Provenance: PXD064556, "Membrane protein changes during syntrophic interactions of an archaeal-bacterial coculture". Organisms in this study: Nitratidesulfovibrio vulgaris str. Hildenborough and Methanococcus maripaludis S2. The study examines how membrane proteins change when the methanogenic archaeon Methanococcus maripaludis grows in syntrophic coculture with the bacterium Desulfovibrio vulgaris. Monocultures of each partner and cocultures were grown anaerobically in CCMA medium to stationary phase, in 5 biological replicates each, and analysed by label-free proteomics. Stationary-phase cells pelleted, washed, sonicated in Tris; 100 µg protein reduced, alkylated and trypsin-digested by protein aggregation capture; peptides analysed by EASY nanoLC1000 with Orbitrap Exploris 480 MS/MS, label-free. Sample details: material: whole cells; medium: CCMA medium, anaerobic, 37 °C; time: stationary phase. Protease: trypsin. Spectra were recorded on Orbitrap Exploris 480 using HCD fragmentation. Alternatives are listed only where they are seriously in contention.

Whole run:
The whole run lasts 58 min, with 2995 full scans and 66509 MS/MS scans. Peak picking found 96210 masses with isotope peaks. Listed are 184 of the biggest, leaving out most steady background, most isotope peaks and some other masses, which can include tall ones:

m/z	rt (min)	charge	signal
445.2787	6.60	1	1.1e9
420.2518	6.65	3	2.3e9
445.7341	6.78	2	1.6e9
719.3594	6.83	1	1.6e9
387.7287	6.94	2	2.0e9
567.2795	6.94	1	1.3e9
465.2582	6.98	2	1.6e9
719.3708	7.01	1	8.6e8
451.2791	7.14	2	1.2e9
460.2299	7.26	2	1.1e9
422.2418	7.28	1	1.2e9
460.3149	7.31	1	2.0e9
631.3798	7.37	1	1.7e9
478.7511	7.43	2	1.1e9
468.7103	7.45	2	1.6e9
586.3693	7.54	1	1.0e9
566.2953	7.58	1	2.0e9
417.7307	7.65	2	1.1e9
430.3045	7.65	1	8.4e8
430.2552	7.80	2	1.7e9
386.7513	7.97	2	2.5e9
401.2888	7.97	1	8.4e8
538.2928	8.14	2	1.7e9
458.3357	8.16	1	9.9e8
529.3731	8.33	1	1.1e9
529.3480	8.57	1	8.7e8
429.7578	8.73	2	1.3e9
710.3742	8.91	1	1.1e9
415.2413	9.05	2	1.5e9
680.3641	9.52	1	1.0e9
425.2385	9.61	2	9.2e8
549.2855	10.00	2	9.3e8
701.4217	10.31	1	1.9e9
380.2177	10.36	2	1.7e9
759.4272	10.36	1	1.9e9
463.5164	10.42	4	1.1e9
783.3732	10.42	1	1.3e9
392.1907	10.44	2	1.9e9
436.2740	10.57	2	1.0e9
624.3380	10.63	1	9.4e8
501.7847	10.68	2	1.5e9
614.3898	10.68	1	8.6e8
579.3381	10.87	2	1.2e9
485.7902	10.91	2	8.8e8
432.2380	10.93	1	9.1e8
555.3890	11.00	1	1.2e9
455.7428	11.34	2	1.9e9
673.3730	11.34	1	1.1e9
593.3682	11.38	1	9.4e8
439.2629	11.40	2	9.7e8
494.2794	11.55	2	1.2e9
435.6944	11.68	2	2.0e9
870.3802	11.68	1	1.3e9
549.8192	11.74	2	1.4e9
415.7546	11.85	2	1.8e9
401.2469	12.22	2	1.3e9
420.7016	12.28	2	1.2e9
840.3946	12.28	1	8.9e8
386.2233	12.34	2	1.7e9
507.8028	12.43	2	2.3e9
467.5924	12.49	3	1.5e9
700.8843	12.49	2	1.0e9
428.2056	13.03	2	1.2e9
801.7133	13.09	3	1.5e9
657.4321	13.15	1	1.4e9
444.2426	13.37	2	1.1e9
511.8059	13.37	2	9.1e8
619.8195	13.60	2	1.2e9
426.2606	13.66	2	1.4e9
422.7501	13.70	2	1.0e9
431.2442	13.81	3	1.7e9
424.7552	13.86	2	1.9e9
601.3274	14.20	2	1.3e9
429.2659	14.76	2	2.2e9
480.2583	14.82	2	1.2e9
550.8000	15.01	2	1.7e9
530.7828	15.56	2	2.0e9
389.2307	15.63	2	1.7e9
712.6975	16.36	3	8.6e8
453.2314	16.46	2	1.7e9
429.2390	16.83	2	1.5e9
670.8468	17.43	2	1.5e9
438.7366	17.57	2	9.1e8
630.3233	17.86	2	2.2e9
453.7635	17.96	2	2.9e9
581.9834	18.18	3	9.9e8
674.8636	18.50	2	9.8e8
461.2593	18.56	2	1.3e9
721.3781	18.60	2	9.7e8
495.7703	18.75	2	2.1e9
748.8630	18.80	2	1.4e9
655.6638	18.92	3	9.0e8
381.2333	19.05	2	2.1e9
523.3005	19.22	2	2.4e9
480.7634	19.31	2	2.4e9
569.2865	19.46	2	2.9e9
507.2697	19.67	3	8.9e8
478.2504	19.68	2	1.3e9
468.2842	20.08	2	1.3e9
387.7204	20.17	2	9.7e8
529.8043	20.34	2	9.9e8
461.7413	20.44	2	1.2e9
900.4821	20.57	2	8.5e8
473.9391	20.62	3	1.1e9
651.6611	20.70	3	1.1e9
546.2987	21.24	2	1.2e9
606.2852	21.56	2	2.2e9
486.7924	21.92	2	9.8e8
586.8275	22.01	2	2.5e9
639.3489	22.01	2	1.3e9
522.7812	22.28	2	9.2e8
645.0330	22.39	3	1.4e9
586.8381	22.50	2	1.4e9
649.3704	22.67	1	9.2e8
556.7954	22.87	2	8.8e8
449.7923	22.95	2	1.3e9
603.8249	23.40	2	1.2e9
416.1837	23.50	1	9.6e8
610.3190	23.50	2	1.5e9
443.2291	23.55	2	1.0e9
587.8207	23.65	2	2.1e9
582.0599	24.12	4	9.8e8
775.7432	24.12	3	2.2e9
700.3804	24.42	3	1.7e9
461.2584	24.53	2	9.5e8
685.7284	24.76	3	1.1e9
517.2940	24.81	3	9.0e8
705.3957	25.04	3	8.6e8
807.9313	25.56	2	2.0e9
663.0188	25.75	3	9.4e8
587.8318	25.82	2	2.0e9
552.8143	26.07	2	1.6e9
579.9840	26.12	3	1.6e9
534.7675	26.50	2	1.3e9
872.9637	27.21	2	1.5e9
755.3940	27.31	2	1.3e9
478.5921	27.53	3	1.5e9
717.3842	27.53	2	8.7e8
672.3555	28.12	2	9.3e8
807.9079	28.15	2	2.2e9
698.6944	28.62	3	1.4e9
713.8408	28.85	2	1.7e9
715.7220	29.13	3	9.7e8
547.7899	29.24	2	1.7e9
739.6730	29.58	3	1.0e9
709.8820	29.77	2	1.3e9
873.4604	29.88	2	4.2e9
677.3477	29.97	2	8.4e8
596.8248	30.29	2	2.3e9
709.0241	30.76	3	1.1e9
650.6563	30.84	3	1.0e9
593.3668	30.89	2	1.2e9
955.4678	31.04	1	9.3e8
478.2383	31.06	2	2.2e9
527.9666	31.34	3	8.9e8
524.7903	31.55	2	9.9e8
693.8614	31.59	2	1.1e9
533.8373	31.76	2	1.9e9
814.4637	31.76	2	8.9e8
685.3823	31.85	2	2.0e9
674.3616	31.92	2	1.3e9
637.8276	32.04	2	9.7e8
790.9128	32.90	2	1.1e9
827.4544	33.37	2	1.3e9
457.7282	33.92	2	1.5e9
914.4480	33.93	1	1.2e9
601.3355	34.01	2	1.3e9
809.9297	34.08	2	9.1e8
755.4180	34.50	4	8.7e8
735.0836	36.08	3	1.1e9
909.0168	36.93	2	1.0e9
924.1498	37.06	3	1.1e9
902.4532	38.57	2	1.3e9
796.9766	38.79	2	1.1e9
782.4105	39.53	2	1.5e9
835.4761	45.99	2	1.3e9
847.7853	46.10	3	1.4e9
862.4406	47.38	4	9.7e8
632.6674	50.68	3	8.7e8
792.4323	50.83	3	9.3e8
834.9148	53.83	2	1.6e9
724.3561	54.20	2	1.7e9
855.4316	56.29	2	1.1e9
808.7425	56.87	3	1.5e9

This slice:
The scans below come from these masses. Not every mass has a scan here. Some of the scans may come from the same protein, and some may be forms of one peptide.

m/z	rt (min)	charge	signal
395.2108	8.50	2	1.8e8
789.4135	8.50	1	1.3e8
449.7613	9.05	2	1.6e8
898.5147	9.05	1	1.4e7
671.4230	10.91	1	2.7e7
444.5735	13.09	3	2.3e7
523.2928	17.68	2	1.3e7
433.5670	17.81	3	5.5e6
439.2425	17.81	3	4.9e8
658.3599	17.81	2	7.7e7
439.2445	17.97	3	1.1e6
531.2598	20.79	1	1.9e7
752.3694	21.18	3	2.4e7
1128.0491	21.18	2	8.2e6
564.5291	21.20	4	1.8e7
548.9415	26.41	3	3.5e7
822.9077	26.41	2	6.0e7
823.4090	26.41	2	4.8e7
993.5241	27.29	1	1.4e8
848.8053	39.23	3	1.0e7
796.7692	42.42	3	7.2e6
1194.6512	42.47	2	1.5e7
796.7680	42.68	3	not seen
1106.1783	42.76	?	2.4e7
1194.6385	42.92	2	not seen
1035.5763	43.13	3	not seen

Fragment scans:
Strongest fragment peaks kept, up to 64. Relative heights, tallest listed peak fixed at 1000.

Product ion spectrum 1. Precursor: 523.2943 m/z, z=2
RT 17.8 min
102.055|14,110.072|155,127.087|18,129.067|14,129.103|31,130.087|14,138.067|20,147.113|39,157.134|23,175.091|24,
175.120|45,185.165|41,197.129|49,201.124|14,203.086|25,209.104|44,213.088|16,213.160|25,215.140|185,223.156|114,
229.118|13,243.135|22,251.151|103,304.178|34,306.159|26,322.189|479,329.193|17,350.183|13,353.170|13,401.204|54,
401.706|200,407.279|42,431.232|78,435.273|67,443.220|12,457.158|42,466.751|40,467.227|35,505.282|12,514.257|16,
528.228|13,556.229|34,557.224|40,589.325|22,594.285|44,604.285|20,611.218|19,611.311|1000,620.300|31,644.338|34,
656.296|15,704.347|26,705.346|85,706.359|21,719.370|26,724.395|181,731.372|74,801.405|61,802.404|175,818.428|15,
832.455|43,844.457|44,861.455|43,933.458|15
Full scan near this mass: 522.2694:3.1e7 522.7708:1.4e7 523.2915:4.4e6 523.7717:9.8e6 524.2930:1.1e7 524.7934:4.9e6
Putative peptide: LAHIPAHMR
Probability correct: 99%
Peak assignments:
175.120: y1 +R
306.159: y2 +M
443.220: y3 +H
514.257: y4 +A
611.311: y5 +P
724.395: y6 +I
861.455: y7 +H
431.232: y7^2+
466.751: y8^2+ +A
322.189: b3 +LAH
435.273: b4 +I
594.285: y5-17
304.178: b3-18
157.134: a2
407.279: a4
209.104: internal-AH
223.156: internal-HI-28
251.151: internal-HI
110.072: imm(H)

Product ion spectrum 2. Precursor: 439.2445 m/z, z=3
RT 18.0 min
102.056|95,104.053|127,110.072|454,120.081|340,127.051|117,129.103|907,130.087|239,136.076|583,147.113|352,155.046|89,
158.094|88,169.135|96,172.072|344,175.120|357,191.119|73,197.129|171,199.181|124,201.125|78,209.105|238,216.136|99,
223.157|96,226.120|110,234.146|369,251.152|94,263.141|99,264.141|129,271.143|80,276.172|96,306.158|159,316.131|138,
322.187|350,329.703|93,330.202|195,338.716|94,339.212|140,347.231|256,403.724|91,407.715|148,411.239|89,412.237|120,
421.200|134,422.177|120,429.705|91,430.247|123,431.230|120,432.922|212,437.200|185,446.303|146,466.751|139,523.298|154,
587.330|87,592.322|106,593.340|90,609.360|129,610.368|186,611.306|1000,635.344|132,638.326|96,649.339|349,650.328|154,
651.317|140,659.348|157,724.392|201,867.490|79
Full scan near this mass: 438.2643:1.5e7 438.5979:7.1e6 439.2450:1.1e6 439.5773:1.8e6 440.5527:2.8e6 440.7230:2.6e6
Compared with scan 1, the neutral mass is about 270.14 Da heavier. Shared peaks include scan 1's y1, y2, y5, y6, y7^2+ and y8^2+. Moved by the same mass: scan 1's b3 to 592.322 (b6 here).
Putative peptide: GNVLAHIPAHMR
Probability correct: 99%
Peak assignments:
175.120: y1 +R
306.158: y2 +M
611.306: y5 +PAH
724.392: y6 +I
431.230: y7^2+ +H
466.751: y8^2+ +A
523.298: y9^2+ +L
172.072: b2 +GN
271.143: b3 +V
592.322: b6 +LAH
158.094: y1-17
155.046: b2-17
322.187: internal-LAH
437.200: internal-PAHM
104.053: imm(M)
110.072: imm(H)

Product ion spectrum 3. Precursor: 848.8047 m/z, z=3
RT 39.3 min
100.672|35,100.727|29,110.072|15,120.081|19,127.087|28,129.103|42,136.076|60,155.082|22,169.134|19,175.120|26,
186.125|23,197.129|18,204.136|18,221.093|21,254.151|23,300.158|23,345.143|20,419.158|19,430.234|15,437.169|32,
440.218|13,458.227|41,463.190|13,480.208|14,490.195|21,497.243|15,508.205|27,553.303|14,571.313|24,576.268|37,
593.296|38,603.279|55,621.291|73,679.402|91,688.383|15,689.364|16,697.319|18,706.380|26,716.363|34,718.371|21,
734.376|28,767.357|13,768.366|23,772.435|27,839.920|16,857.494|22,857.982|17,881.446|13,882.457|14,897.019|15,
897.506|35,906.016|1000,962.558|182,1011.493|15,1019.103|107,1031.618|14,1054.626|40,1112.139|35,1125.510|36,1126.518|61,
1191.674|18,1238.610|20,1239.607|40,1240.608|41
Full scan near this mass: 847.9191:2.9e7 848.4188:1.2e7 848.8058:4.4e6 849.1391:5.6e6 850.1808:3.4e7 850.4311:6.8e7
Putative peptide: YGTDALIPAVADASGSQVITVALRR
Probability correct: 90%
Peak assignments:
175.120: y1 +R
679.402: y13^2+
772.435: y15^2+ +AD
857.494: y17^2+ +AV
906.016: y18^2+ +P
962.558: y19^2+ +I
1019.103: y20^2+ +L
1054.626: y21^2+ +A
1112.139: y22^2+ +D
221.093: b2 +YG
437.169: b4 +TD
508.205: b5 +A
621.291: b6 +L
734.376: b7 +I
897.506: y18-17^2+
419.158: b4-18
490.195: b5-18
603.279: b6-18
716.363: b7-18
593.296: a6
706.380: a7
300.158: internal-DAL
345.143: internal-GTDA
136.076: imm(Y)

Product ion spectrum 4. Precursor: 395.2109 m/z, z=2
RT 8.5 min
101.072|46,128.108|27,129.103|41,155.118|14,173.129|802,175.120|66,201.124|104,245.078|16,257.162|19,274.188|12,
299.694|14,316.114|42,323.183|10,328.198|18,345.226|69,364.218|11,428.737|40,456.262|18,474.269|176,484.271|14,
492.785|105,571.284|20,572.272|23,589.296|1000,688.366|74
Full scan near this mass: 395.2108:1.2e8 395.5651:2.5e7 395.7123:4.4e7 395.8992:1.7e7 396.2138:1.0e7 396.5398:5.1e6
Putative peptide: TVDEAVR
Probability correct: 99%
Peak assignments:
175.120: y1 +R
274.188: y2 +V
345.226: y3 +A
474.269: y4 +E
589.296: y5 +D
688.366: y6 +V
201.124: b2 +TV
257.162: y2-17
328.198: y3-17
456.262: y4-18
571.284: y5-18
572.272: y5-17
173.129: a2
245.078: internal-DE
316.114: internal-DEA

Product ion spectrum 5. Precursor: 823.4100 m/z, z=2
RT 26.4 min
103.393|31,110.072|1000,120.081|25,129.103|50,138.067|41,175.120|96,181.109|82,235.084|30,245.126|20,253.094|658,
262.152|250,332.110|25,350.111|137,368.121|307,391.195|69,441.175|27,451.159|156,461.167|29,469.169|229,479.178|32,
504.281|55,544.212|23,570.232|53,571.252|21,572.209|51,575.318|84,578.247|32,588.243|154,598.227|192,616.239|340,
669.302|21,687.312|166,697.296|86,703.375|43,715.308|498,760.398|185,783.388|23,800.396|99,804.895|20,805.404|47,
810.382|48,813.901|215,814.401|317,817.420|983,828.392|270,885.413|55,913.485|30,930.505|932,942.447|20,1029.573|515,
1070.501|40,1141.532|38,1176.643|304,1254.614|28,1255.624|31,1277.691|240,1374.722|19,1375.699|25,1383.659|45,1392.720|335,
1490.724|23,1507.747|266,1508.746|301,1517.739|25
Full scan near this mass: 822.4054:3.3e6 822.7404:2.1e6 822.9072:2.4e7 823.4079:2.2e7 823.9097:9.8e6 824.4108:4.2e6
Putative peptide: HDDTFVLGGQALESR selected as M+1
Probability correct: 99%
Peak assignments:
175.120: y1 +R
262.152: y2 +S
391.195: y3 +E
504.281: y4 +L
575.318: y5 +A
703.375: y6 +Q
760.398: y7 +G
817.420: y8 +G
930.505: y9 +L
1029.573: y10 +V
1176.643: y11 +F
1277.691: y12 +T
1392.720: y13 +D
1507.747: y14 +D
253.094: b2 +HD
368.121: b3 +D
469.169: b4 +T
616.239: b5 +F
715.308: b6 +V
828.392: b7 +L
885.413: b8 +G
1070.501: b10 +GQ
1141.532: b11 +A
1254.614: b12 +L
1383.659: b13 +E
245.126: y2-17
800.396: y8-17
913.485: y9-17
1375.699: y13-17
1490.724: y14-17
235.084: b2-18
350.111: b3-18
451.159: b4-18
598.227: b5-18
697.296: b6-18
810.382: b7-18
441.175: a4
588.243: a5
687.312: a6
813.901: parent-18^2+
332.110: internal-DDT
479.178: internal-DDTF
110.072: imm(H)
120.081: imm(F)
814.401: parent-18^2+ iso1
1255.624: b12 iso1
1508.746: y14 iso1

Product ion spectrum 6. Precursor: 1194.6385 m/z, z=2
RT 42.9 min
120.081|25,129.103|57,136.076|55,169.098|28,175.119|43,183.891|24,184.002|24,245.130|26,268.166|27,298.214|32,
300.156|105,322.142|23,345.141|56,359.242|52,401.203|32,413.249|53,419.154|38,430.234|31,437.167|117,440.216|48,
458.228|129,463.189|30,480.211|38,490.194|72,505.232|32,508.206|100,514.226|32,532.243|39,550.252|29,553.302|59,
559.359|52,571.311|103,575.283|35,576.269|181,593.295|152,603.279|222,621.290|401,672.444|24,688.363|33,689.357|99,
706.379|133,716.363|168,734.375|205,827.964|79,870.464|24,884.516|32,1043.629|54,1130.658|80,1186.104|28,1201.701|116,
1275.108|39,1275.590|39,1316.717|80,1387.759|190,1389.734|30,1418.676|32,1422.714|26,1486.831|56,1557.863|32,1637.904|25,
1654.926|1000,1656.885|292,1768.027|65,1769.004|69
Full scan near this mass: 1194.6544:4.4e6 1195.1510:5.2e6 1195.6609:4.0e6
Against scan 3, this peptide measures about 156.13 Da lighter. Shared peaks include scan 3's b4, b5, b6, b7 and y1. Moved by the same mass, divided by the ion's charge: scan 3's y18^2+ to 827.964 (y17^2+ here).
Putative peptide: YGTDALIPAVADASGSQVITVALR
Probability correct: 90%
Peak assignments:
175.119: y1 +R
359.242: y3 +AL
559.359: y5 +TV
672.444: y6 +I
1043.629: y10
1130.658: y11 +S
1201.701: y12 +A
1316.717: y13 +D
1387.759: y14 +A
1486.831: y15 +V
1557.863: y16 +A
1654.926: y17 +P
827.964: y17^2+
1768.027: y18 +I
884.516: y18^2+
322.142: b3 +YGT
437.167: b4 +D
508.206: b5 +A
621.290: b6 +L
734.375: b7 +I
1637.904: y17-17
419.154: b4-18
490.194: b5-18
603.279: b6-18
716.363: b7-18
480.211: a5
593.295: a6
706.379: a7
169.098: internal-PA
268.166: internal-PAV
298.214: internal-ALI
300.156: internal-DAL
345.141: internal-GTDA
401.203: internal-TDAL
136.076: imm(Y)

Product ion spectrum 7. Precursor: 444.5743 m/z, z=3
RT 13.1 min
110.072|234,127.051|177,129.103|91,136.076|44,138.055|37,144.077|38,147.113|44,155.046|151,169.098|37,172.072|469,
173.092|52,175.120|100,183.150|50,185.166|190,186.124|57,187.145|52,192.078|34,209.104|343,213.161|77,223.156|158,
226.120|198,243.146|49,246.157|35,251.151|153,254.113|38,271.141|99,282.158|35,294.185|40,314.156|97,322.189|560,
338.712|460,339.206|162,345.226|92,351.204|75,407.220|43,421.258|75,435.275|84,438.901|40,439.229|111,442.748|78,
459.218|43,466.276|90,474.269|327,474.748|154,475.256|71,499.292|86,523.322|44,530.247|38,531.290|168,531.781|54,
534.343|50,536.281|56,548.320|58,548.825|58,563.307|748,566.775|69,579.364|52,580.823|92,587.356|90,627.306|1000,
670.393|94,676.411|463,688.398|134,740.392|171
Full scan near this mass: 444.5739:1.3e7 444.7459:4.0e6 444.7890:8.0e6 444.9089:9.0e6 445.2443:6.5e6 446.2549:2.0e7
Relative to scan 2, the neutral mass is about 15.99 Da heavier. Shared peaks include that scan's b2, b3 and y1. Shifted by that mass, divided by the ion's charge: scan 2's y5 to 627.306, y6 to 740.392, y7^2+ to 439.229, y8^2+ to 474.748, y9^2+ to 531.290.
Putative peptide: GNVLAHIPAHM(ox)R
Probability correct: 99%
Peak assignments:
175.120: y1 +R
459.218: y3 +HM(ox)
627.306: y5 +PA
314.156: y5^2+
740.392: y6 +I
439.229: y7^2+ +H
474.748: y8^2+ +A
531.290: y9^2+ +L
580.823: y10^2+ +V
172.072: b2 +GN
271.141: b3 +V
563.307: y5-64
282.158: y5-64^2+
442.748: y8-64^2+
499.292: y9-64^2+
548.825: y10-64^2+
155.046: b2-17
254.113: b3-17
144.077: a2
243.146: a3
438.901: parent-17^3+
322.189: internal-LAH
421.258: internal-VLAH
435.275: internal-LAHI
110.072: imm(H)

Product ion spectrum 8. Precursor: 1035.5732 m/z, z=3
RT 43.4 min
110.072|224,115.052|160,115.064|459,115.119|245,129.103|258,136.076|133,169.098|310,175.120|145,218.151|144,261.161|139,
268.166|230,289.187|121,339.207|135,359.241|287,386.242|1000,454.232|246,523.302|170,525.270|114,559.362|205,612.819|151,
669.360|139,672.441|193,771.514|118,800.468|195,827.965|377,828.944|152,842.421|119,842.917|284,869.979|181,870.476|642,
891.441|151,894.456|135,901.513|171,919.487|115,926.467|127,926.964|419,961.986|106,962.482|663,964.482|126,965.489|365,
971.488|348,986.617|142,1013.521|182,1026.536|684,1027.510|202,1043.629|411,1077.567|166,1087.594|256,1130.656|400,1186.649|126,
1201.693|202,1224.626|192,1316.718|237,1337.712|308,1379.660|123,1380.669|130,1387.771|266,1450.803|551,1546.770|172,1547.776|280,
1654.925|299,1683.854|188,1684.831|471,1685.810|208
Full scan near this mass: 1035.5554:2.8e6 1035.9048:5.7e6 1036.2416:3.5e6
Compared with scan 6, the neutral mass is about 716.44 Da heavier. Shared peaks include that scan's y6, y10, y11, y12, y13, y14, y17 and y17^2+. Moved by the same mass: that scan's b5 to 1224.626 (b12 here), b6 to 1337.712 (b13 here), b7 to 1450.803 (b14 here).
Putative peptide: LFIGTGKYGTDALIPAVADASGSQVITVALR
Probability correct: 99%
Peak assignments:
175.120: y1 +R
359.241: y3 +AL
559.362: y5 +TV
672.441: y6 +I
771.514: y7 +V
986.617: y9 +SQ
1043.629: y10 +G
1130.656: y11 +S
1201.693: y12 +A
1316.718: y13 +D
1387.771: y14 +A
1654.925: y17 +PAV
827.965: y17^2+
261.161: b2 +LF
1224.626: b12
612.819: b12^2+
1337.712: b13 +L
669.360: b13^2+
1450.803: b14 +I
268.166: internal-PAV
339.207: internal-PAVA
454.232: internal-PAVAD
525.270: internal-PAVADA
136.076: imm(Y)
Likely also present: GENVMHLLAPSTEPVTGLAVWTGAGVNIAKA [z=3] - y2 218.151, y3 289.187, y9 800.468, b8 894.456, y10 901.513, b9 965.489, y11 1087.594, b13 1379.660

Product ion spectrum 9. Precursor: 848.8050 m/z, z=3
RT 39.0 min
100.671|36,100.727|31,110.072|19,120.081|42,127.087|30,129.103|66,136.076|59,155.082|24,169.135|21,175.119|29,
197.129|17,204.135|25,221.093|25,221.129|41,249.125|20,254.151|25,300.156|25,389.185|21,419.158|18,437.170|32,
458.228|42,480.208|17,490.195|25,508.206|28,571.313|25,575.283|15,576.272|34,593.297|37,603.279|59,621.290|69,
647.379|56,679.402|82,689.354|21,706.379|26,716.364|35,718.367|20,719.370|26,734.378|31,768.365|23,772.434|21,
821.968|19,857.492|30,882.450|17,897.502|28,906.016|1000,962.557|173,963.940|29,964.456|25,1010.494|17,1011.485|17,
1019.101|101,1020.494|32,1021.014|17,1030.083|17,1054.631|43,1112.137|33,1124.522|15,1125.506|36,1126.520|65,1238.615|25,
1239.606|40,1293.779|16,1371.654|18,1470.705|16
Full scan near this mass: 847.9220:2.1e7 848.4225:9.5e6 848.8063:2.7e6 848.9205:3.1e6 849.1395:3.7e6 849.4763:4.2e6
The same precursor as scan 3 and at about the same time. Recurring here: that scan's y13^2+, y15^2+, y17^2+, y18^2+, y19^2+, y20^2+, y21^2+ and y22^2+.
Putative peptide: YGTDALIPAVADASGSQVITVALRR
Probability correct: 90%
Peak assignments:
175.119: y1 +R
679.402: y13^2+
772.434: y15^2+ +AD
821.968: y16^2+ +V
857.492: y17^2+ +A
906.016: y18^2+ +P
962.557: y19^2+ +I
1019.101: y20^2+ +L
1054.631: y21^2+ +A
1112.137: y22^2+ +D
221.093: b2 +YG
437.170: b4 +TD
508.206: b5 +A
621.290: b6 +L
734.378: b7 +I
897.502: y18-17^2+
419.158: b4-18
490.195: b5-18
603.279: b6-18
716.364: b7-18
480.208: a5
593.297: a6
706.379: a7
300.156: internal-DAL
136.076: imm(Y)

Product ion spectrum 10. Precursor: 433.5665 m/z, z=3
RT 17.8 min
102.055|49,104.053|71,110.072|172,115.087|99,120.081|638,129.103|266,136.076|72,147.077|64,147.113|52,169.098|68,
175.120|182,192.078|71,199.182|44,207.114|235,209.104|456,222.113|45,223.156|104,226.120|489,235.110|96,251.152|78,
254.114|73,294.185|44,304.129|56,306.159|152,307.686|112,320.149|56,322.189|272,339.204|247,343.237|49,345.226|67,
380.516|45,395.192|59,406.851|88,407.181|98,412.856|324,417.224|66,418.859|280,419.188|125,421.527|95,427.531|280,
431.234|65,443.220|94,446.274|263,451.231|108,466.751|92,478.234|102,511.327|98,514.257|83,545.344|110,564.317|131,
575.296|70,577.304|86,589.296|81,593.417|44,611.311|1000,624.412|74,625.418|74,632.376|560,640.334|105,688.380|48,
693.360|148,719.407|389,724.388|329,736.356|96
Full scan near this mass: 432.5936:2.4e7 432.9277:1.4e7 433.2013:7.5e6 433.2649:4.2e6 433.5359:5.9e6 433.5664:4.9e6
Against scan 2, this peptide measures about 17.03 Da lighter. The peaks in common include scan 2's y1, y2, y5, y6, y7^2+ and y8^2+. Shifted by that mass: scan 2's b3 to 254.114, b6 to 575.296.
Putative peptide: GN(-nh3)VLAHIPAHMR
Probability correct: 55%
Lower-ranked matches: something else (confidence 45%)
Peak assignments:
175.120: y1 +R
306.159: y2 +M
443.220: y3 +H
222.113: y3^2+
514.257: y4 +A
611.311: y5 +P
724.388: y6 +I
431.234: y7^2+ +H
466.751: y8^2+ +A
254.114: b3 +GN(-nh3)V
575.296: b6 +LAH
688.380: b7 +I
564.317: y10-17^2+
226.120: a3
322.189: internal-LAH
104.053: imm(M)
110.072: imm(H)

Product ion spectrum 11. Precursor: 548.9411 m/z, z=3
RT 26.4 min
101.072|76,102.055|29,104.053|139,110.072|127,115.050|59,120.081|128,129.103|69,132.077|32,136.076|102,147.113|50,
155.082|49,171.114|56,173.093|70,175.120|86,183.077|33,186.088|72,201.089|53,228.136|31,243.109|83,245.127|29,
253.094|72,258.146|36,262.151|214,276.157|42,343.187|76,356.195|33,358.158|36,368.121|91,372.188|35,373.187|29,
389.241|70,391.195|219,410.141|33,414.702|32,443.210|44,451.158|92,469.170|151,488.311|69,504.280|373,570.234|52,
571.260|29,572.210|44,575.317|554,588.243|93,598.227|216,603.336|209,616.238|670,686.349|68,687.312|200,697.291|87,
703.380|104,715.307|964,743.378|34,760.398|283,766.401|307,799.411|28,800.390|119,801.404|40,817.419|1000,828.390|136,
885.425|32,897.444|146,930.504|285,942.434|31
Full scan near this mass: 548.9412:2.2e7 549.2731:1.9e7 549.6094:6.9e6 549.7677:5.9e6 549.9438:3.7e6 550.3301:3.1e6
Putative peptide: HDDTFVLGGQALESR
Probability correct: 99%
Peak assignments:
175.120: y1 +R
262.151: y2 +S
391.195: y3 +E
504.280: y4 +L
575.317: y5 +A
703.380: y6 +Q
760.398: y7 +G
817.419: y8 +G
930.504: y9 +L
253.094: b2 +HD
368.121: b3 +D
469.170: b4 +T
616.238: b5 +F
715.307: b6 +V
358.158: b6^2+
828.390: b7 +L
414.702: b7^2+
443.210: b8^2+ +G
942.434: b9 +G
245.127: y2-17
373.187: y3-18
686.349: y6-17
343.187: y6-18^2+
743.378: y7-17
372.188: y7-17^2+
799.411: y8-18
800.390: y8-17
451.158: b4-18
598.227: b5-18
697.291: b6-18
588.243: a5
687.312: a6
115.050: internal-GG
171.114: internal-LG
186.088: internal-GQ
228.136: internal-LGG
243.109: internal-GGQ
356.195: internal-LGGQ
101.072: imm(Q)
102.055: imm(E)
110.072: imm(H)
120.081: imm(F)
Likely also present: EAMYDVLEK [z=2] - y1 147.113, b2 201.089, y2 276.157, y3 389.241, y4 488.311, y5 603.336, y6 766.401, y7 897.444

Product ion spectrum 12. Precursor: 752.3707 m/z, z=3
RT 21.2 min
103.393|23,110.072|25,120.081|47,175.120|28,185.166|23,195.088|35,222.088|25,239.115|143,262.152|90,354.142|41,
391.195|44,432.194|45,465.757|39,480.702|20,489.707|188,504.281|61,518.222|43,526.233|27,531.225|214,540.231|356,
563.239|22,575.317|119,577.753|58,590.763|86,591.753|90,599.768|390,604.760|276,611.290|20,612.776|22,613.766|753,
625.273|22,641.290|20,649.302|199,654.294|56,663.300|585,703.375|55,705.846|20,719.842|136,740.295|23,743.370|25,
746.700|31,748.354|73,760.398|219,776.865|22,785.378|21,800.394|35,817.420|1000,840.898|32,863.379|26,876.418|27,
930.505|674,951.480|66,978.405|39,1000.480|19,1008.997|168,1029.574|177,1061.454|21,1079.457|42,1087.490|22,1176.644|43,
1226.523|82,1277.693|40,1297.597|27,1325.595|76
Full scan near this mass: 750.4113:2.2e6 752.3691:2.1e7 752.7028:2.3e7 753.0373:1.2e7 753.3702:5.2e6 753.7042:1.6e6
Against scan 11, the neutral mass is about 610.29 Da heavier. Shared peaks include scan 11's y2, y3, y4, y5, y6, y7, y8 and y9. Shifted by that mass: scan 11's b2 to 863.379 (b7 here), b3 to 978.405 (b8 here), b4 to 1079.457 (b9 here), b5 to 1226.523 (b10 here), b6 to 1325.595 (b11 here).
Putative peptide: THDTRHDDTFVLGGQALESR
Probability correct: 99%
Peak assignments:
175.120: y1 +R
262.152: y2 +S
391.195: y3 +E
504.281: y4 +L
575.317: y5 +A
703.375: y6 +Q
760.398: y7 +G
817.420: y8 +G
930.505: y9 +L
465.757: y9^2+
1029.574: y10 +V
1176.644: y11 +F
1277.693: y12 +T
951.480: y17^2+
1008.997: y18^2+ +D
239.115: b2 +TH
354.142: b3 +D
611.290: b5 +TR
748.354: b6 +H
863.379: b7 +D
432.194: b7^2+
978.405: b8 +D
489.707: b8^2+
1079.457: b9 +T
540.231: b9^2+
1226.523: b10 +F
613.766: b10^2+
1325.595: b11 +V
663.300: b11^2+
719.842: b12^2+ +L
776.865: b14^2+ +GG
840.898: b15^2+ +Q
876.418: b16^2+ +A
743.370: y7-17
800.394: y8-17
1000.480: y18-17^2+
480.702: b8-18^2+
1061.454: b9-18
531.225: b9-18^2+
604.760: b10-18^2+
654.294: b11-18^2+
1297.597: a11
746.700: parent-17^3+
110.072: imm(H)
120.081: imm(F)

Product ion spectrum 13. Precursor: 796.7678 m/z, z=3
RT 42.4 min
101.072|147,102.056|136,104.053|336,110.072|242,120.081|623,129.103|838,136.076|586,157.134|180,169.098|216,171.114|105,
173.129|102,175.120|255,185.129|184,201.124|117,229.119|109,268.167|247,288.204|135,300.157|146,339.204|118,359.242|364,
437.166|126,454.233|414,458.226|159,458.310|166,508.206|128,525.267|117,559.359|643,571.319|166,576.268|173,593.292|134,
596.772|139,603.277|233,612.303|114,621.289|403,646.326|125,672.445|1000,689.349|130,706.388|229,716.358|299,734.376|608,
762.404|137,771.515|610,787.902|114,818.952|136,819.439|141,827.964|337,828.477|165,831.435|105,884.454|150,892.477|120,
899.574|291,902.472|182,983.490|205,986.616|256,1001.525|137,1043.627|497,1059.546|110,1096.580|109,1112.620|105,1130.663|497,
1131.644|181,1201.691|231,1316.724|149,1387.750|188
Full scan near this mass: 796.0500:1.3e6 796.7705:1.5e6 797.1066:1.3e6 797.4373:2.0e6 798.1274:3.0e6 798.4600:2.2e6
The same neutral mass as scan 6, at another charge. Recurring here: that scan's y5, y6, y10, y11, y12, y13, y14 and y17^2+.
Putative peptide: YGTDALIPAVADASGSQVITVALR
Probability correct: 99%
Peak assignments:
175.120: y1 +R
288.204: y2 +L
359.242: y3 +A
458.310: y4 +V
559.359: y5 +T
672.445: y6 +I
771.515: y7 +V
899.574: y8 +Q
986.616: y9 +S
1043.627: y10 +G
1130.663: y11 +S
1201.691: y12 +A
1316.724: y13 +D
1387.750: y14 +A
827.964: y17^2+ +PAV
437.166: b4
508.206: b5 +A
621.289: b6 +L
734.376: b7 +I
831.435: b8 +P
902.472: b9 +A
1001.525: b10 +V
818.952: y17-18^2+
819.439: y17-17^2+
603.277: b6-18
716.358: b7-18
884.454: b9-18
593.292: a6
157.134: internal-AL-28
169.098: internal-PA
171.114: internal-AV
173.129: internal-TV-28
185.129: internal-AL
201.124: internal-TV
268.167: internal-PAV
300.157: internal-DAL
339.204: internal-PAVA
454.233: internal-PAVAD
525.267: internal-PAVADA
101.072: imm(Q)
136.076: imm(Y)

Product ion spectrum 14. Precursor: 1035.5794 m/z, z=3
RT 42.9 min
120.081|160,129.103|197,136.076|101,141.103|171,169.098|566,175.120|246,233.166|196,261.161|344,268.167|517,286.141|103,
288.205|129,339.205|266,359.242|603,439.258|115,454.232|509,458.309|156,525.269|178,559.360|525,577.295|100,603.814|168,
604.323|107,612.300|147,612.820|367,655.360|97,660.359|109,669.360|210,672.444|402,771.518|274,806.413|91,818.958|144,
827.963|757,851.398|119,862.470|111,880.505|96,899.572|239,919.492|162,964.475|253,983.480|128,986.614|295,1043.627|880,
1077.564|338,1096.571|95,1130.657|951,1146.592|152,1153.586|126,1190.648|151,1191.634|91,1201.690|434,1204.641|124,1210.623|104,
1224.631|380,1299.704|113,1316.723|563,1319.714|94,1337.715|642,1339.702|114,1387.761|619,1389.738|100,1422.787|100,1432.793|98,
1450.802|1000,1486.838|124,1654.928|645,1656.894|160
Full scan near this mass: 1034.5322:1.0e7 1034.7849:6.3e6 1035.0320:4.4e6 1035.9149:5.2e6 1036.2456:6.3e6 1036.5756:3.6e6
Same precursor as scan 8 and at about the same time. The peaks in common include that scan's y9, y10, y11, y12, y13, y14, y17 and y17^2+.
Putative peptide: LFIGTGKYGTDALIPAVADASGSQVITVALR
Probability correct: 99%
Peak assignments:
175.120: y1 +R
288.205: y2 +L
359.242: y3 +A
458.309: y4 +V
559.360: y5 +T
672.444: y6 +I
771.518: y7 +V
899.572: y8 +Q
986.614: y9 +S
1043.627: y10 +G
1130.657: y11 +S
1201.690: y12 +A
1316.723: y13 +D
1387.761: y14 +A
1486.838: y15 +V
1654.928: y17 +PA
827.963: y17^2+
1422.787: y29^2+
261.161: b2 +LF
880.505: b8
1153.586: b11 +GTD
577.295: b11^2+
1224.631: b12 +A
612.820: b12^2+
1337.715: b13 +L
669.360: b13^2+
1450.802: b14 +I
1299.704: y13-17
818.958: y17-18^2+
603.814: b12-18^2+
1319.714: b13-18
660.359: b13-18^2+
1432.793: b14-18
233.166: a2
141.103: internal-PA-28
169.098: internal-PA
268.167: internal-PAV
286.141: internal-VAD
339.205: internal-PAVA
454.232: internal-PAVAD
525.269: internal-PAVADA
120.081: imm(F)
136.076: imm(Y)

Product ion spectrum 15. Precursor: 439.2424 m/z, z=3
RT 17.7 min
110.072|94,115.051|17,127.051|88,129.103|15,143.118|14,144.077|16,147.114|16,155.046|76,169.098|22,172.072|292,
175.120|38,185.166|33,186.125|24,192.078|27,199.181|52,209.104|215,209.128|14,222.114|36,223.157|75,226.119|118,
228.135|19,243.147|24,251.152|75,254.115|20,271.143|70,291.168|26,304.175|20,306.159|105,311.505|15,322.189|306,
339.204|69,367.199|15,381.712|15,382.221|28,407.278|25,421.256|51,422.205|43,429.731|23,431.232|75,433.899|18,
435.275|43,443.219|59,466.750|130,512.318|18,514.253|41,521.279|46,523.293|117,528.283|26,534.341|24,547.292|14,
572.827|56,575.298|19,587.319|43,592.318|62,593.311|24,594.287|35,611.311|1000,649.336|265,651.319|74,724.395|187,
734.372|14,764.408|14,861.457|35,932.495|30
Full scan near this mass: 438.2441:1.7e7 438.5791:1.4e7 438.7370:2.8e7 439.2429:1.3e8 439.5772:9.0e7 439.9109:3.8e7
Same precursor as scan 2 and at about the same time. Recurring here: that scan's b6, y1, y2, y5, y6, y7^2+, y8^2+ and y9^2+.
Putative peptide: GNVLAHIPAHMR
Probability correct: 99%
Peak assignments:
175.120: y1 +R
306.159: y2 +M
443.219: y3 +H
222.114: y3^2+
514.253: y4 +A
611.311: y5 +P
724.395: y6 +I
861.457: y7 +H
431.232: y7^2+
932.495: y8 +A
466.750: y8^2+
523.293: y9^2+ +L
572.827: y10^2+ +V
382.221: y10^3+
172.072: b2 +GN
271.143: b3 +V
592.318: b6 +LAH
594.287: y5-17
155.046: b2-17
254.115: b3-17
367.199: b4-17
575.298: b6-17
144.077: a2
243.147: a3
169.098: internal-PA
209.104: internal-AH
223.157: internal-HI-28
251.152: internal-HI
322.189: internal-LAH
421.256: internal-VLAH
435.275: internal-LAHI
110.072: imm(H)
Likely also present: GGLGAVMGSK [z=2] - b2 115.051, y1 147.114, b3 228.135, y3 291.168, y5 521.279, y7 649.336

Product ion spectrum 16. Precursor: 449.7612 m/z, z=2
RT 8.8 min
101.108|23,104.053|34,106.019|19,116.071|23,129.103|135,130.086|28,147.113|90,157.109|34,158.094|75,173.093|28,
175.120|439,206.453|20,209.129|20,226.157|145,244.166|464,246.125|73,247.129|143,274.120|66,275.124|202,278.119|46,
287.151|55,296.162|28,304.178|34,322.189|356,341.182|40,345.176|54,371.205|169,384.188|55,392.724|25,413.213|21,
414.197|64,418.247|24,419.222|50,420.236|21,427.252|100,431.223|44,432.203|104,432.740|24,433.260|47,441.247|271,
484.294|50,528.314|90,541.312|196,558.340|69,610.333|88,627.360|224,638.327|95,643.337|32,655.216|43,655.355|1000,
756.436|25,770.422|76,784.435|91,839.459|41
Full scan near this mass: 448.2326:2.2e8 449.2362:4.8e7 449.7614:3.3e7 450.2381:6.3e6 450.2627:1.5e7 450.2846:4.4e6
Putative peptide: RVDLGNPK
Probability correct: 99%
Peak assignments:
147.113: y1 +K
244.166: y2 +P
528.314: y5 +LGN
643.337: y6 +D
371.205: b3 +RVD
484.294: b4 +L
541.312: b5 +G
655.355: b6 +N
129.103: y1-18
130.086: y1-17
226.157: y2-18
341.182: y3-17
638.327: b6-17
627.360: a6
441.247: parent-17^2+
101.108: imm(K)

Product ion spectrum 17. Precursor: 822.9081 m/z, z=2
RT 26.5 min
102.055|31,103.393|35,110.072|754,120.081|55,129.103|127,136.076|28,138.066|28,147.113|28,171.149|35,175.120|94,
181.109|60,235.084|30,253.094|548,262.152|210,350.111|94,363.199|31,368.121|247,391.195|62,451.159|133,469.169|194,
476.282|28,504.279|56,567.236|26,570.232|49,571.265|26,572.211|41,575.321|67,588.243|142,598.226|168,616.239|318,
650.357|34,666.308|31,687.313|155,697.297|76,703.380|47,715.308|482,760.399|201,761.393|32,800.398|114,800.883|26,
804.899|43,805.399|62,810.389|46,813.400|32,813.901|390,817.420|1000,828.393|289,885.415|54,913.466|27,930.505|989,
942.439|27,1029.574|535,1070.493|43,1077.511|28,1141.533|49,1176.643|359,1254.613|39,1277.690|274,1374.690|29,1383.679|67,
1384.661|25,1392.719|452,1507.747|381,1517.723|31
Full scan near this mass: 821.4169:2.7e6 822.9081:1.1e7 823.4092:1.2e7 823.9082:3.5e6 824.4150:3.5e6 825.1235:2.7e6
Same neutral mass as scan 11, in a different charge state and at about the same time. Recurring here: scan 11's y2, y3, y4, y5, y6, y7, y8 and y9.
Putative peptide: HDDTFVLGGQALESR
Probability correct: 99%
Peak assignments:
175.120: y1 +R
262.152: y2 +S
391.195: y3 +E
504.279: y4 +L
575.321: y5 +A
703.380: y6 +Q
760.399: y7 +G
817.420: y8 +G
930.505: y9 +L
1029.574: y10 +V
1176.643: y11 +F
1277.690: y12 +T
1392.719: y13 +D
1507.747: y14 +D
253.094: b2 +HD
368.121: b3 +D
469.169: b4 +T
616.239: b5 +F
715.308: b6 +V
828.393: b7 +L
885.415: b8 +G
942.439: b9 +G
1070.493: b10 +Q
1141.533: b11 +A
571.265: b11^2+
1254.613: b12 +L
800.398: y8-17
235.084: b2-18
350.111: b3-18
451.159: b4-18
598.226: b5-18
697.297: b6-18
810.389: b7-18
588.243: a5
687.313: a6
813.901: parent-18^2+
102.055: imm(E)
110.072: imm(H)
120.081: imm(F)

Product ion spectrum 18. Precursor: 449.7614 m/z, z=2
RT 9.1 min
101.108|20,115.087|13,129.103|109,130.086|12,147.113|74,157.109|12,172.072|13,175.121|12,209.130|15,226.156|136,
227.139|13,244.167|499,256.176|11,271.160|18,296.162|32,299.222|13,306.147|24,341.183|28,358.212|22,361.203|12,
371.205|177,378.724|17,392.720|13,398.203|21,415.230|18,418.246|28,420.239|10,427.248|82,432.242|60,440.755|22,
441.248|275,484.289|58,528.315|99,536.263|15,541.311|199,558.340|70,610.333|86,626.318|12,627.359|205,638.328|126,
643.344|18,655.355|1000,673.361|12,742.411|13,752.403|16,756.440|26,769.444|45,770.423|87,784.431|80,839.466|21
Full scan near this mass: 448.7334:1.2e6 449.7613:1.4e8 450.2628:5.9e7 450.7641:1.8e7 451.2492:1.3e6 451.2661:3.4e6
Same precursor as scan 16 and at about the same time. Shared peaks include scan 16's b3, b4, b5, b6, y1, y2, y5 and y6.
Putative peptide: RVDLGNPK
Probability correct: 99%
Peak assignments:
147.113: y1 +K
244.167: y2 +P
358.212: y3 +N
415.230: y4 +G
528.315: y5 +L
643.344: y6 +D
742.411: y7 +V
256.176: b2 +RV
371.205: b3 +D
484.289: b4 +L
541.311: b5 +G
271.160: b5^2+
655.355: b6 +N
752.403: b7 +P
129.103: y1-18
130.086: y1-17
226.156: y2-18
227.139: y2-17
341.183: y3-17
398.203: y4-17
626.318: y6-17
638.328: b6-17
627.359: a6
440.755: parent-18^2+
441.248: parent-17^2+
172.072: internal-GN
101.108: imm(K)

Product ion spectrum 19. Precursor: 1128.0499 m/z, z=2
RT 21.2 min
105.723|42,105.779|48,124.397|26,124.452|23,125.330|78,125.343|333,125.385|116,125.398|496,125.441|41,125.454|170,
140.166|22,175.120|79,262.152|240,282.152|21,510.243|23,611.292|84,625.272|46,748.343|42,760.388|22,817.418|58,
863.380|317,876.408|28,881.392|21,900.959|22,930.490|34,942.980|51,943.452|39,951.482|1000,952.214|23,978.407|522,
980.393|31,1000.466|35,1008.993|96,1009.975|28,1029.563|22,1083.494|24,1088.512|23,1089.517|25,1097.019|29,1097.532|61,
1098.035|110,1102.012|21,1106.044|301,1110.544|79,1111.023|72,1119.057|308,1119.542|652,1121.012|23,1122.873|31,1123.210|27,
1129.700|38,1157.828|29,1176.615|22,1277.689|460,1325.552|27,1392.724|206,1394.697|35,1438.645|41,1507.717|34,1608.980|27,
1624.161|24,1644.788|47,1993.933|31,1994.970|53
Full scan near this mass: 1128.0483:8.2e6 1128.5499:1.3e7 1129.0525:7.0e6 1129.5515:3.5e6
The same neutral mass as scan 12, at another charge and at about the same time. Shared peaks include scan 12's y2, y7, y8, y9, y10, y12, y17^2+ and y18^2+.
Putative peptide: THDTRHDDTFVLGGQALESR
Probability correct: 99%
Peak assignments:
175.120: y1 +R
262.152: y2 +S
760.388: y7
817.418: y8 +G
930.490: y9 +L
1029.563: y10 +V
1176.615: y11 +F
1277.689: y12 +T
1392.724: y13 +D
1507.717: y14 +D
1644.788: y15 +H
900.959: y16^2+ +R
951.482: y17^2+ +T
1008.993: y18^2+ +D
611.292: b5
748.343: b6 +H
863.380: b7 +D
978.407: b8 +D
1438.645: b12
876.408: b16^2+
1993.933: b18 +LE
942.980: y17-17^2+
1000.466: y18-17^2+
1119.057: parent-18^2+
1119.542: parent-17^2+
510.243: internal-HDTR

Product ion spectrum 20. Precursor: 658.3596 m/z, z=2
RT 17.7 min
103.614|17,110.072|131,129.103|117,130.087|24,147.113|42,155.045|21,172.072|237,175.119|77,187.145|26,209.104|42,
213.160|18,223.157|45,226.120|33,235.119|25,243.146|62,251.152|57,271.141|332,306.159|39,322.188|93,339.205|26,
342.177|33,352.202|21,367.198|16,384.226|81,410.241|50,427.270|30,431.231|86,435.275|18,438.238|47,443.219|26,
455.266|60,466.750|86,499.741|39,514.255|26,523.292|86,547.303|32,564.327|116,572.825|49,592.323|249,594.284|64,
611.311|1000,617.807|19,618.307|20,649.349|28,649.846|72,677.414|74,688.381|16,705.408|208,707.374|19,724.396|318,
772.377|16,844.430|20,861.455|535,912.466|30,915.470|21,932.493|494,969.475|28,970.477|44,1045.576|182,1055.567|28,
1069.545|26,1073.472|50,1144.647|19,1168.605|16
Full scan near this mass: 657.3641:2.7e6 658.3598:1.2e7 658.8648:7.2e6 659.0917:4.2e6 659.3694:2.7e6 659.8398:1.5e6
The same neutral mass as scan 15, at another charge and at about the same time. Recurring here: that scan's y5, y6, y7, y7^2+, y8, y8^2+, y9^2+ and y10^2+.
Putative peptide: GNVLAHIPAHMR
Probability correct: 99%
Peak assignments:
175.119: y1 +R
306.159: y2 +M
443.219: y3 +H
514.255: y4 +A
611.311: y5 +P
724.396: y6 +I
861.455: y7 +H
431.231: y7^2+
932.493: y8 +A
466.750: y8^2+
1045.576: y9 +L
523.292: y9^2+
1144.647: y10 +V
572.825: y10^2+
172.072: b2 +GN
271.141: b3 +V
384.226: b4 +L
455.266: b5 +A
592.323: b6 +H
705.408: b7 +I
594.284: y5-17
707.374: y6-17
844.430: y7-17
915.470: y8-17
155.045: b2-17
367.198: b4-17
438.238: b5-17
688.381: b7-17
243.146: a3
427.270: a5
564.327: a6
677.414: a7
649.349: parent-18^2+
649.846: parent-17^2+
209.104: internal-AH
213.160: internal-VL
223.157: internal-HI-28
251.152: internal-HI
322.188: internal-LAH
435.275: internal-LAHI
110.072: imm(H)

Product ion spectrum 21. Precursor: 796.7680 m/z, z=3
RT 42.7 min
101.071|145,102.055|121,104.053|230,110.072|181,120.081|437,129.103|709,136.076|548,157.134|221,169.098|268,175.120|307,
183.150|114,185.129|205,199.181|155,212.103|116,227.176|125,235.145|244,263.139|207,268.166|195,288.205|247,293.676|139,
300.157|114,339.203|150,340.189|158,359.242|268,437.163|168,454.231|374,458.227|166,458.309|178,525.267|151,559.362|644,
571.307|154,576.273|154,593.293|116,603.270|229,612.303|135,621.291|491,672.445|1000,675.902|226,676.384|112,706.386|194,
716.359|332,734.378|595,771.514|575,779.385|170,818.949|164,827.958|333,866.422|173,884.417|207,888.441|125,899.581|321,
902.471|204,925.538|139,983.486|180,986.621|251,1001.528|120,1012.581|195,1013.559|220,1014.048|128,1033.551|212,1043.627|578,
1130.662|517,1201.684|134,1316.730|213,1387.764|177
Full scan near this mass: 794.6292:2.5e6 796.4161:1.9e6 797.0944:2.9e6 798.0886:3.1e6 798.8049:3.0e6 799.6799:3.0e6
Same precursor as scan 13 and at about the same time. Shared peaks include that scan's y7, y8, y10, y11, y12, y13, y14 and y17^2+.
Putative peptide: YGTDALIPAVADASGSQVITVALR
Probability correct: 99%
Peak assignments:
175.120: y1 +R
288.205: y2 +L
359.242: y3 +A
458.309: y4 +V
559.362: y5 +T
672.445: y6 +I
771.514: y7 +V
899.581: y8 +Q
1043.627: y10 +GS
1130.662: y11 +S
1201.684: y12 +A
1316.730: y13 +D
1387.764: y14 +A
827.958: y17^2+ +PAV
437.163: b4
621.291: b6 +AL
734.378: b7 +I
902.471: b9 +PA
1001.528: b10 +V
818.949: y17-18^2+
716.359: b7-18
593.293: a6
706.386: a7
157.134: internal-AL-28
169.098: internal-PA
185.129: internal-AL
199.181: internal-LI-28
227.176: internal-LI
268.166: internal-PAV
300.157: internal-DAL
339.203: internal-PAVA
454.231: internal-PAVAD
525.267: internal-PAVADA
101.071: imm(Q)
136.076: imm(Y)

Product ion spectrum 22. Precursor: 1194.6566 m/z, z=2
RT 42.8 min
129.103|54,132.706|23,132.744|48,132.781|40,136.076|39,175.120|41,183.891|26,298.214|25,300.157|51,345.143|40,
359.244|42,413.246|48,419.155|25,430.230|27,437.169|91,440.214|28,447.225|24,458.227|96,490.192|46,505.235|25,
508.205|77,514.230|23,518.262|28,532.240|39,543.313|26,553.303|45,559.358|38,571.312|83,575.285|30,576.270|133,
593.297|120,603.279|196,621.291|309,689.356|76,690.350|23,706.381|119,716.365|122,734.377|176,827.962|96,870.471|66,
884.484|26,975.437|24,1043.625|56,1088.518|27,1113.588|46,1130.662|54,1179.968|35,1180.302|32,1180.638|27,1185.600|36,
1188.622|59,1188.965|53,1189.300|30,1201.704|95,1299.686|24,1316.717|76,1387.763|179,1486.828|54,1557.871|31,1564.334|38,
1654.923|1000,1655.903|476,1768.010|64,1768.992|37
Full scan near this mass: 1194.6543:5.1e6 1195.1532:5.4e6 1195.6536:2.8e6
Same neutral mass as scan 21, at another charge and at about the same time. The peaks in common include scan 21's y3, y5, y10, y11, y12, y13, y14 and y17^2+.
Putative peptide: YGTDALIPAVADASGSQVITVALR
Probability correct: 99%
Peak assignments:
175.120: y1 +R
359.244: y3 +AL
559.358: y5 +TV
1043.625: y10
1130.662: y11 +S
1201.704: y12 +A
1316.717: y13 +D
1387.763: y14 +A
1486.828: y15 +V
1557.871: y16 +A
1654.923: y17 +P
827.962: y17^2+
1768.010: y18 +I
437.169: b4
508.205: b5 +A
621.291: b6 +L
734.377: b7 +I
1299.686: y13-17
419.155: b4-18
490.192: b5-18
603.279: b6-18
716.365: b7-18
593.297: a6
706.381: a7
298.214: internal-ALI
300.157: internal-DAL
345.143: internal-GTDA
136.076: imm(Y)

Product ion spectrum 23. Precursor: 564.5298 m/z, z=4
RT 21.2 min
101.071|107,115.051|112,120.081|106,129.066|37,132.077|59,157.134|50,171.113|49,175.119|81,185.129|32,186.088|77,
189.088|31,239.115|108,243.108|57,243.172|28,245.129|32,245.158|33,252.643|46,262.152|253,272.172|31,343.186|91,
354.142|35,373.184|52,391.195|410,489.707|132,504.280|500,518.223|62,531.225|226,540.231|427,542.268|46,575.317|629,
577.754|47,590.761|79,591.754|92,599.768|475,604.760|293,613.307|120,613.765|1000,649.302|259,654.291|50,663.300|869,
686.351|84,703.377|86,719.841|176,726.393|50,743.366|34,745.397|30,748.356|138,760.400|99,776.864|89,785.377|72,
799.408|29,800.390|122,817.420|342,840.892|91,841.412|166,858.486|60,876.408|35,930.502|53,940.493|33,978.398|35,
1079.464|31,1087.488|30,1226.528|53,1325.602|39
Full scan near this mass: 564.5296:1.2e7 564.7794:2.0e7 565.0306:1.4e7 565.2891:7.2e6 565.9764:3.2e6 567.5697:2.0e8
The same neutral mass as scan 12, at another charge and at about the same time. Shared peaks include scan 12's y2, y3, y4, y5, y6, y7, y8 and y9.
Putative peptide: THDTRHDDTFVLGGQALESR
Probability correct: 99%
Peak assignments:
175.119: y1 +R
262.152: y2 +S
391.195: y3 +E
504.280: y4 +L
252.643: y4^2+
575.317: y5 +A
703.377: y6 +Q
760.400: y7 +G
817.420: y8 +G
930.502: y9 +L
239.115: b2 +TH
354.142: b3 +D
748.356: b6 +TRH
978.398: b8 +DD
489.707: b8^2+
1079.464: b9 +T
540.231: b9^2+
1226.528: b10 +F
613.765: b10^2+
1325.602: b11 +V
663.300: b11^2+
719.841: b12^2+ +L
776.864: b14^2+ +GG
840.892: b15^2+ +Q
876.408: b16^2+ +A
373.184: y3-18
686.351: y6-17
343.186: y6-18^2+
743.366: y7-17
799.408: y8-18
800.390: y8-17
531.225: b9-18^2+
604.760: b10-18^2+
654.291: b11-18^2+
115.051: internal-GG
157.134: internal-AL-28
171.113: internal-LG
185.129: internal-AL
186.088: internal-GQ
243.108: internal-GGQ
101.071: imm(Q)
120.081: imm(F)

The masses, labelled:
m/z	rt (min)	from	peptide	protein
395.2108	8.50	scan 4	TVDEAVR	thiG
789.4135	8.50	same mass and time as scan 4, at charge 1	TVDEAVR	thiG
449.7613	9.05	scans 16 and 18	RVDLGNPK	thiG
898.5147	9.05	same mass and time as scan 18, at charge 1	RVDLGNPK	thiG
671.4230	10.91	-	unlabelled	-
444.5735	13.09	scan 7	GNVLAHIPAHM(ox)R	thiG
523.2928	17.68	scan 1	LAHIPAHMR	thiG
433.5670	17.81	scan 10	GN(-nh3)VLAHIPAHMR (uncertain)	thiG, if the peptide is right
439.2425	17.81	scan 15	GNVLAHIPAHMR	thiG
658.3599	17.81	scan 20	GNVLAHIPAHMR	thiG
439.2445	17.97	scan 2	GNVLAHIPAHMR	thiG
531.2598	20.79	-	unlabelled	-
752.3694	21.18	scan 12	THDTRHDDTFVLGGQALESR	thiG
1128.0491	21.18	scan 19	THDTRHDDTFVLGGQALESR	thiG
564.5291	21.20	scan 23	THDTRHDDTFVLGGQALESR	thiG
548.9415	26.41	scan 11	HDDTFVLGGQALESR	thiG
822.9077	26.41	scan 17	HDDTFVLGGQALESR	thiG
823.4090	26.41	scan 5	HDDTFVLGGQALESR selected as M+1	thiG
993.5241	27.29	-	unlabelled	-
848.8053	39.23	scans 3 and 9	YGTDALIPAVADASGSQVITVALRR	thiG
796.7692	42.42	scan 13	YGTDALIPAVADASGSQVITVALR	thiG
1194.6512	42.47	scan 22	YGTDALIPAVADASGSQVITVALR	thiG
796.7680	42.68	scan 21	YGTDALIPAVADASGSQVITVALR	thiG
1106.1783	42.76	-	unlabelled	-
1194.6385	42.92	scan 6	YGTDALIPAVADASGSQVITVALR	thiG
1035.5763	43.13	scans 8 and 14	LFIGTGKYGTDALIPAVADASGSQVITVALR	thiG

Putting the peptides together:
- Scans 1, 2, 3, 4, 5, 6, 7, 8, 9, 11, 12, 13, 14, 15, 16, 17, 18, 19, 20, 21, 22 and 23: 9 peptides of Thiazole synthase (thiG, Q72AA3, Nitratidesulfovibrio vulgaris). These scans cover residues 2-72 and 82-88 of its 265 residues. Scan 10 may belong here too.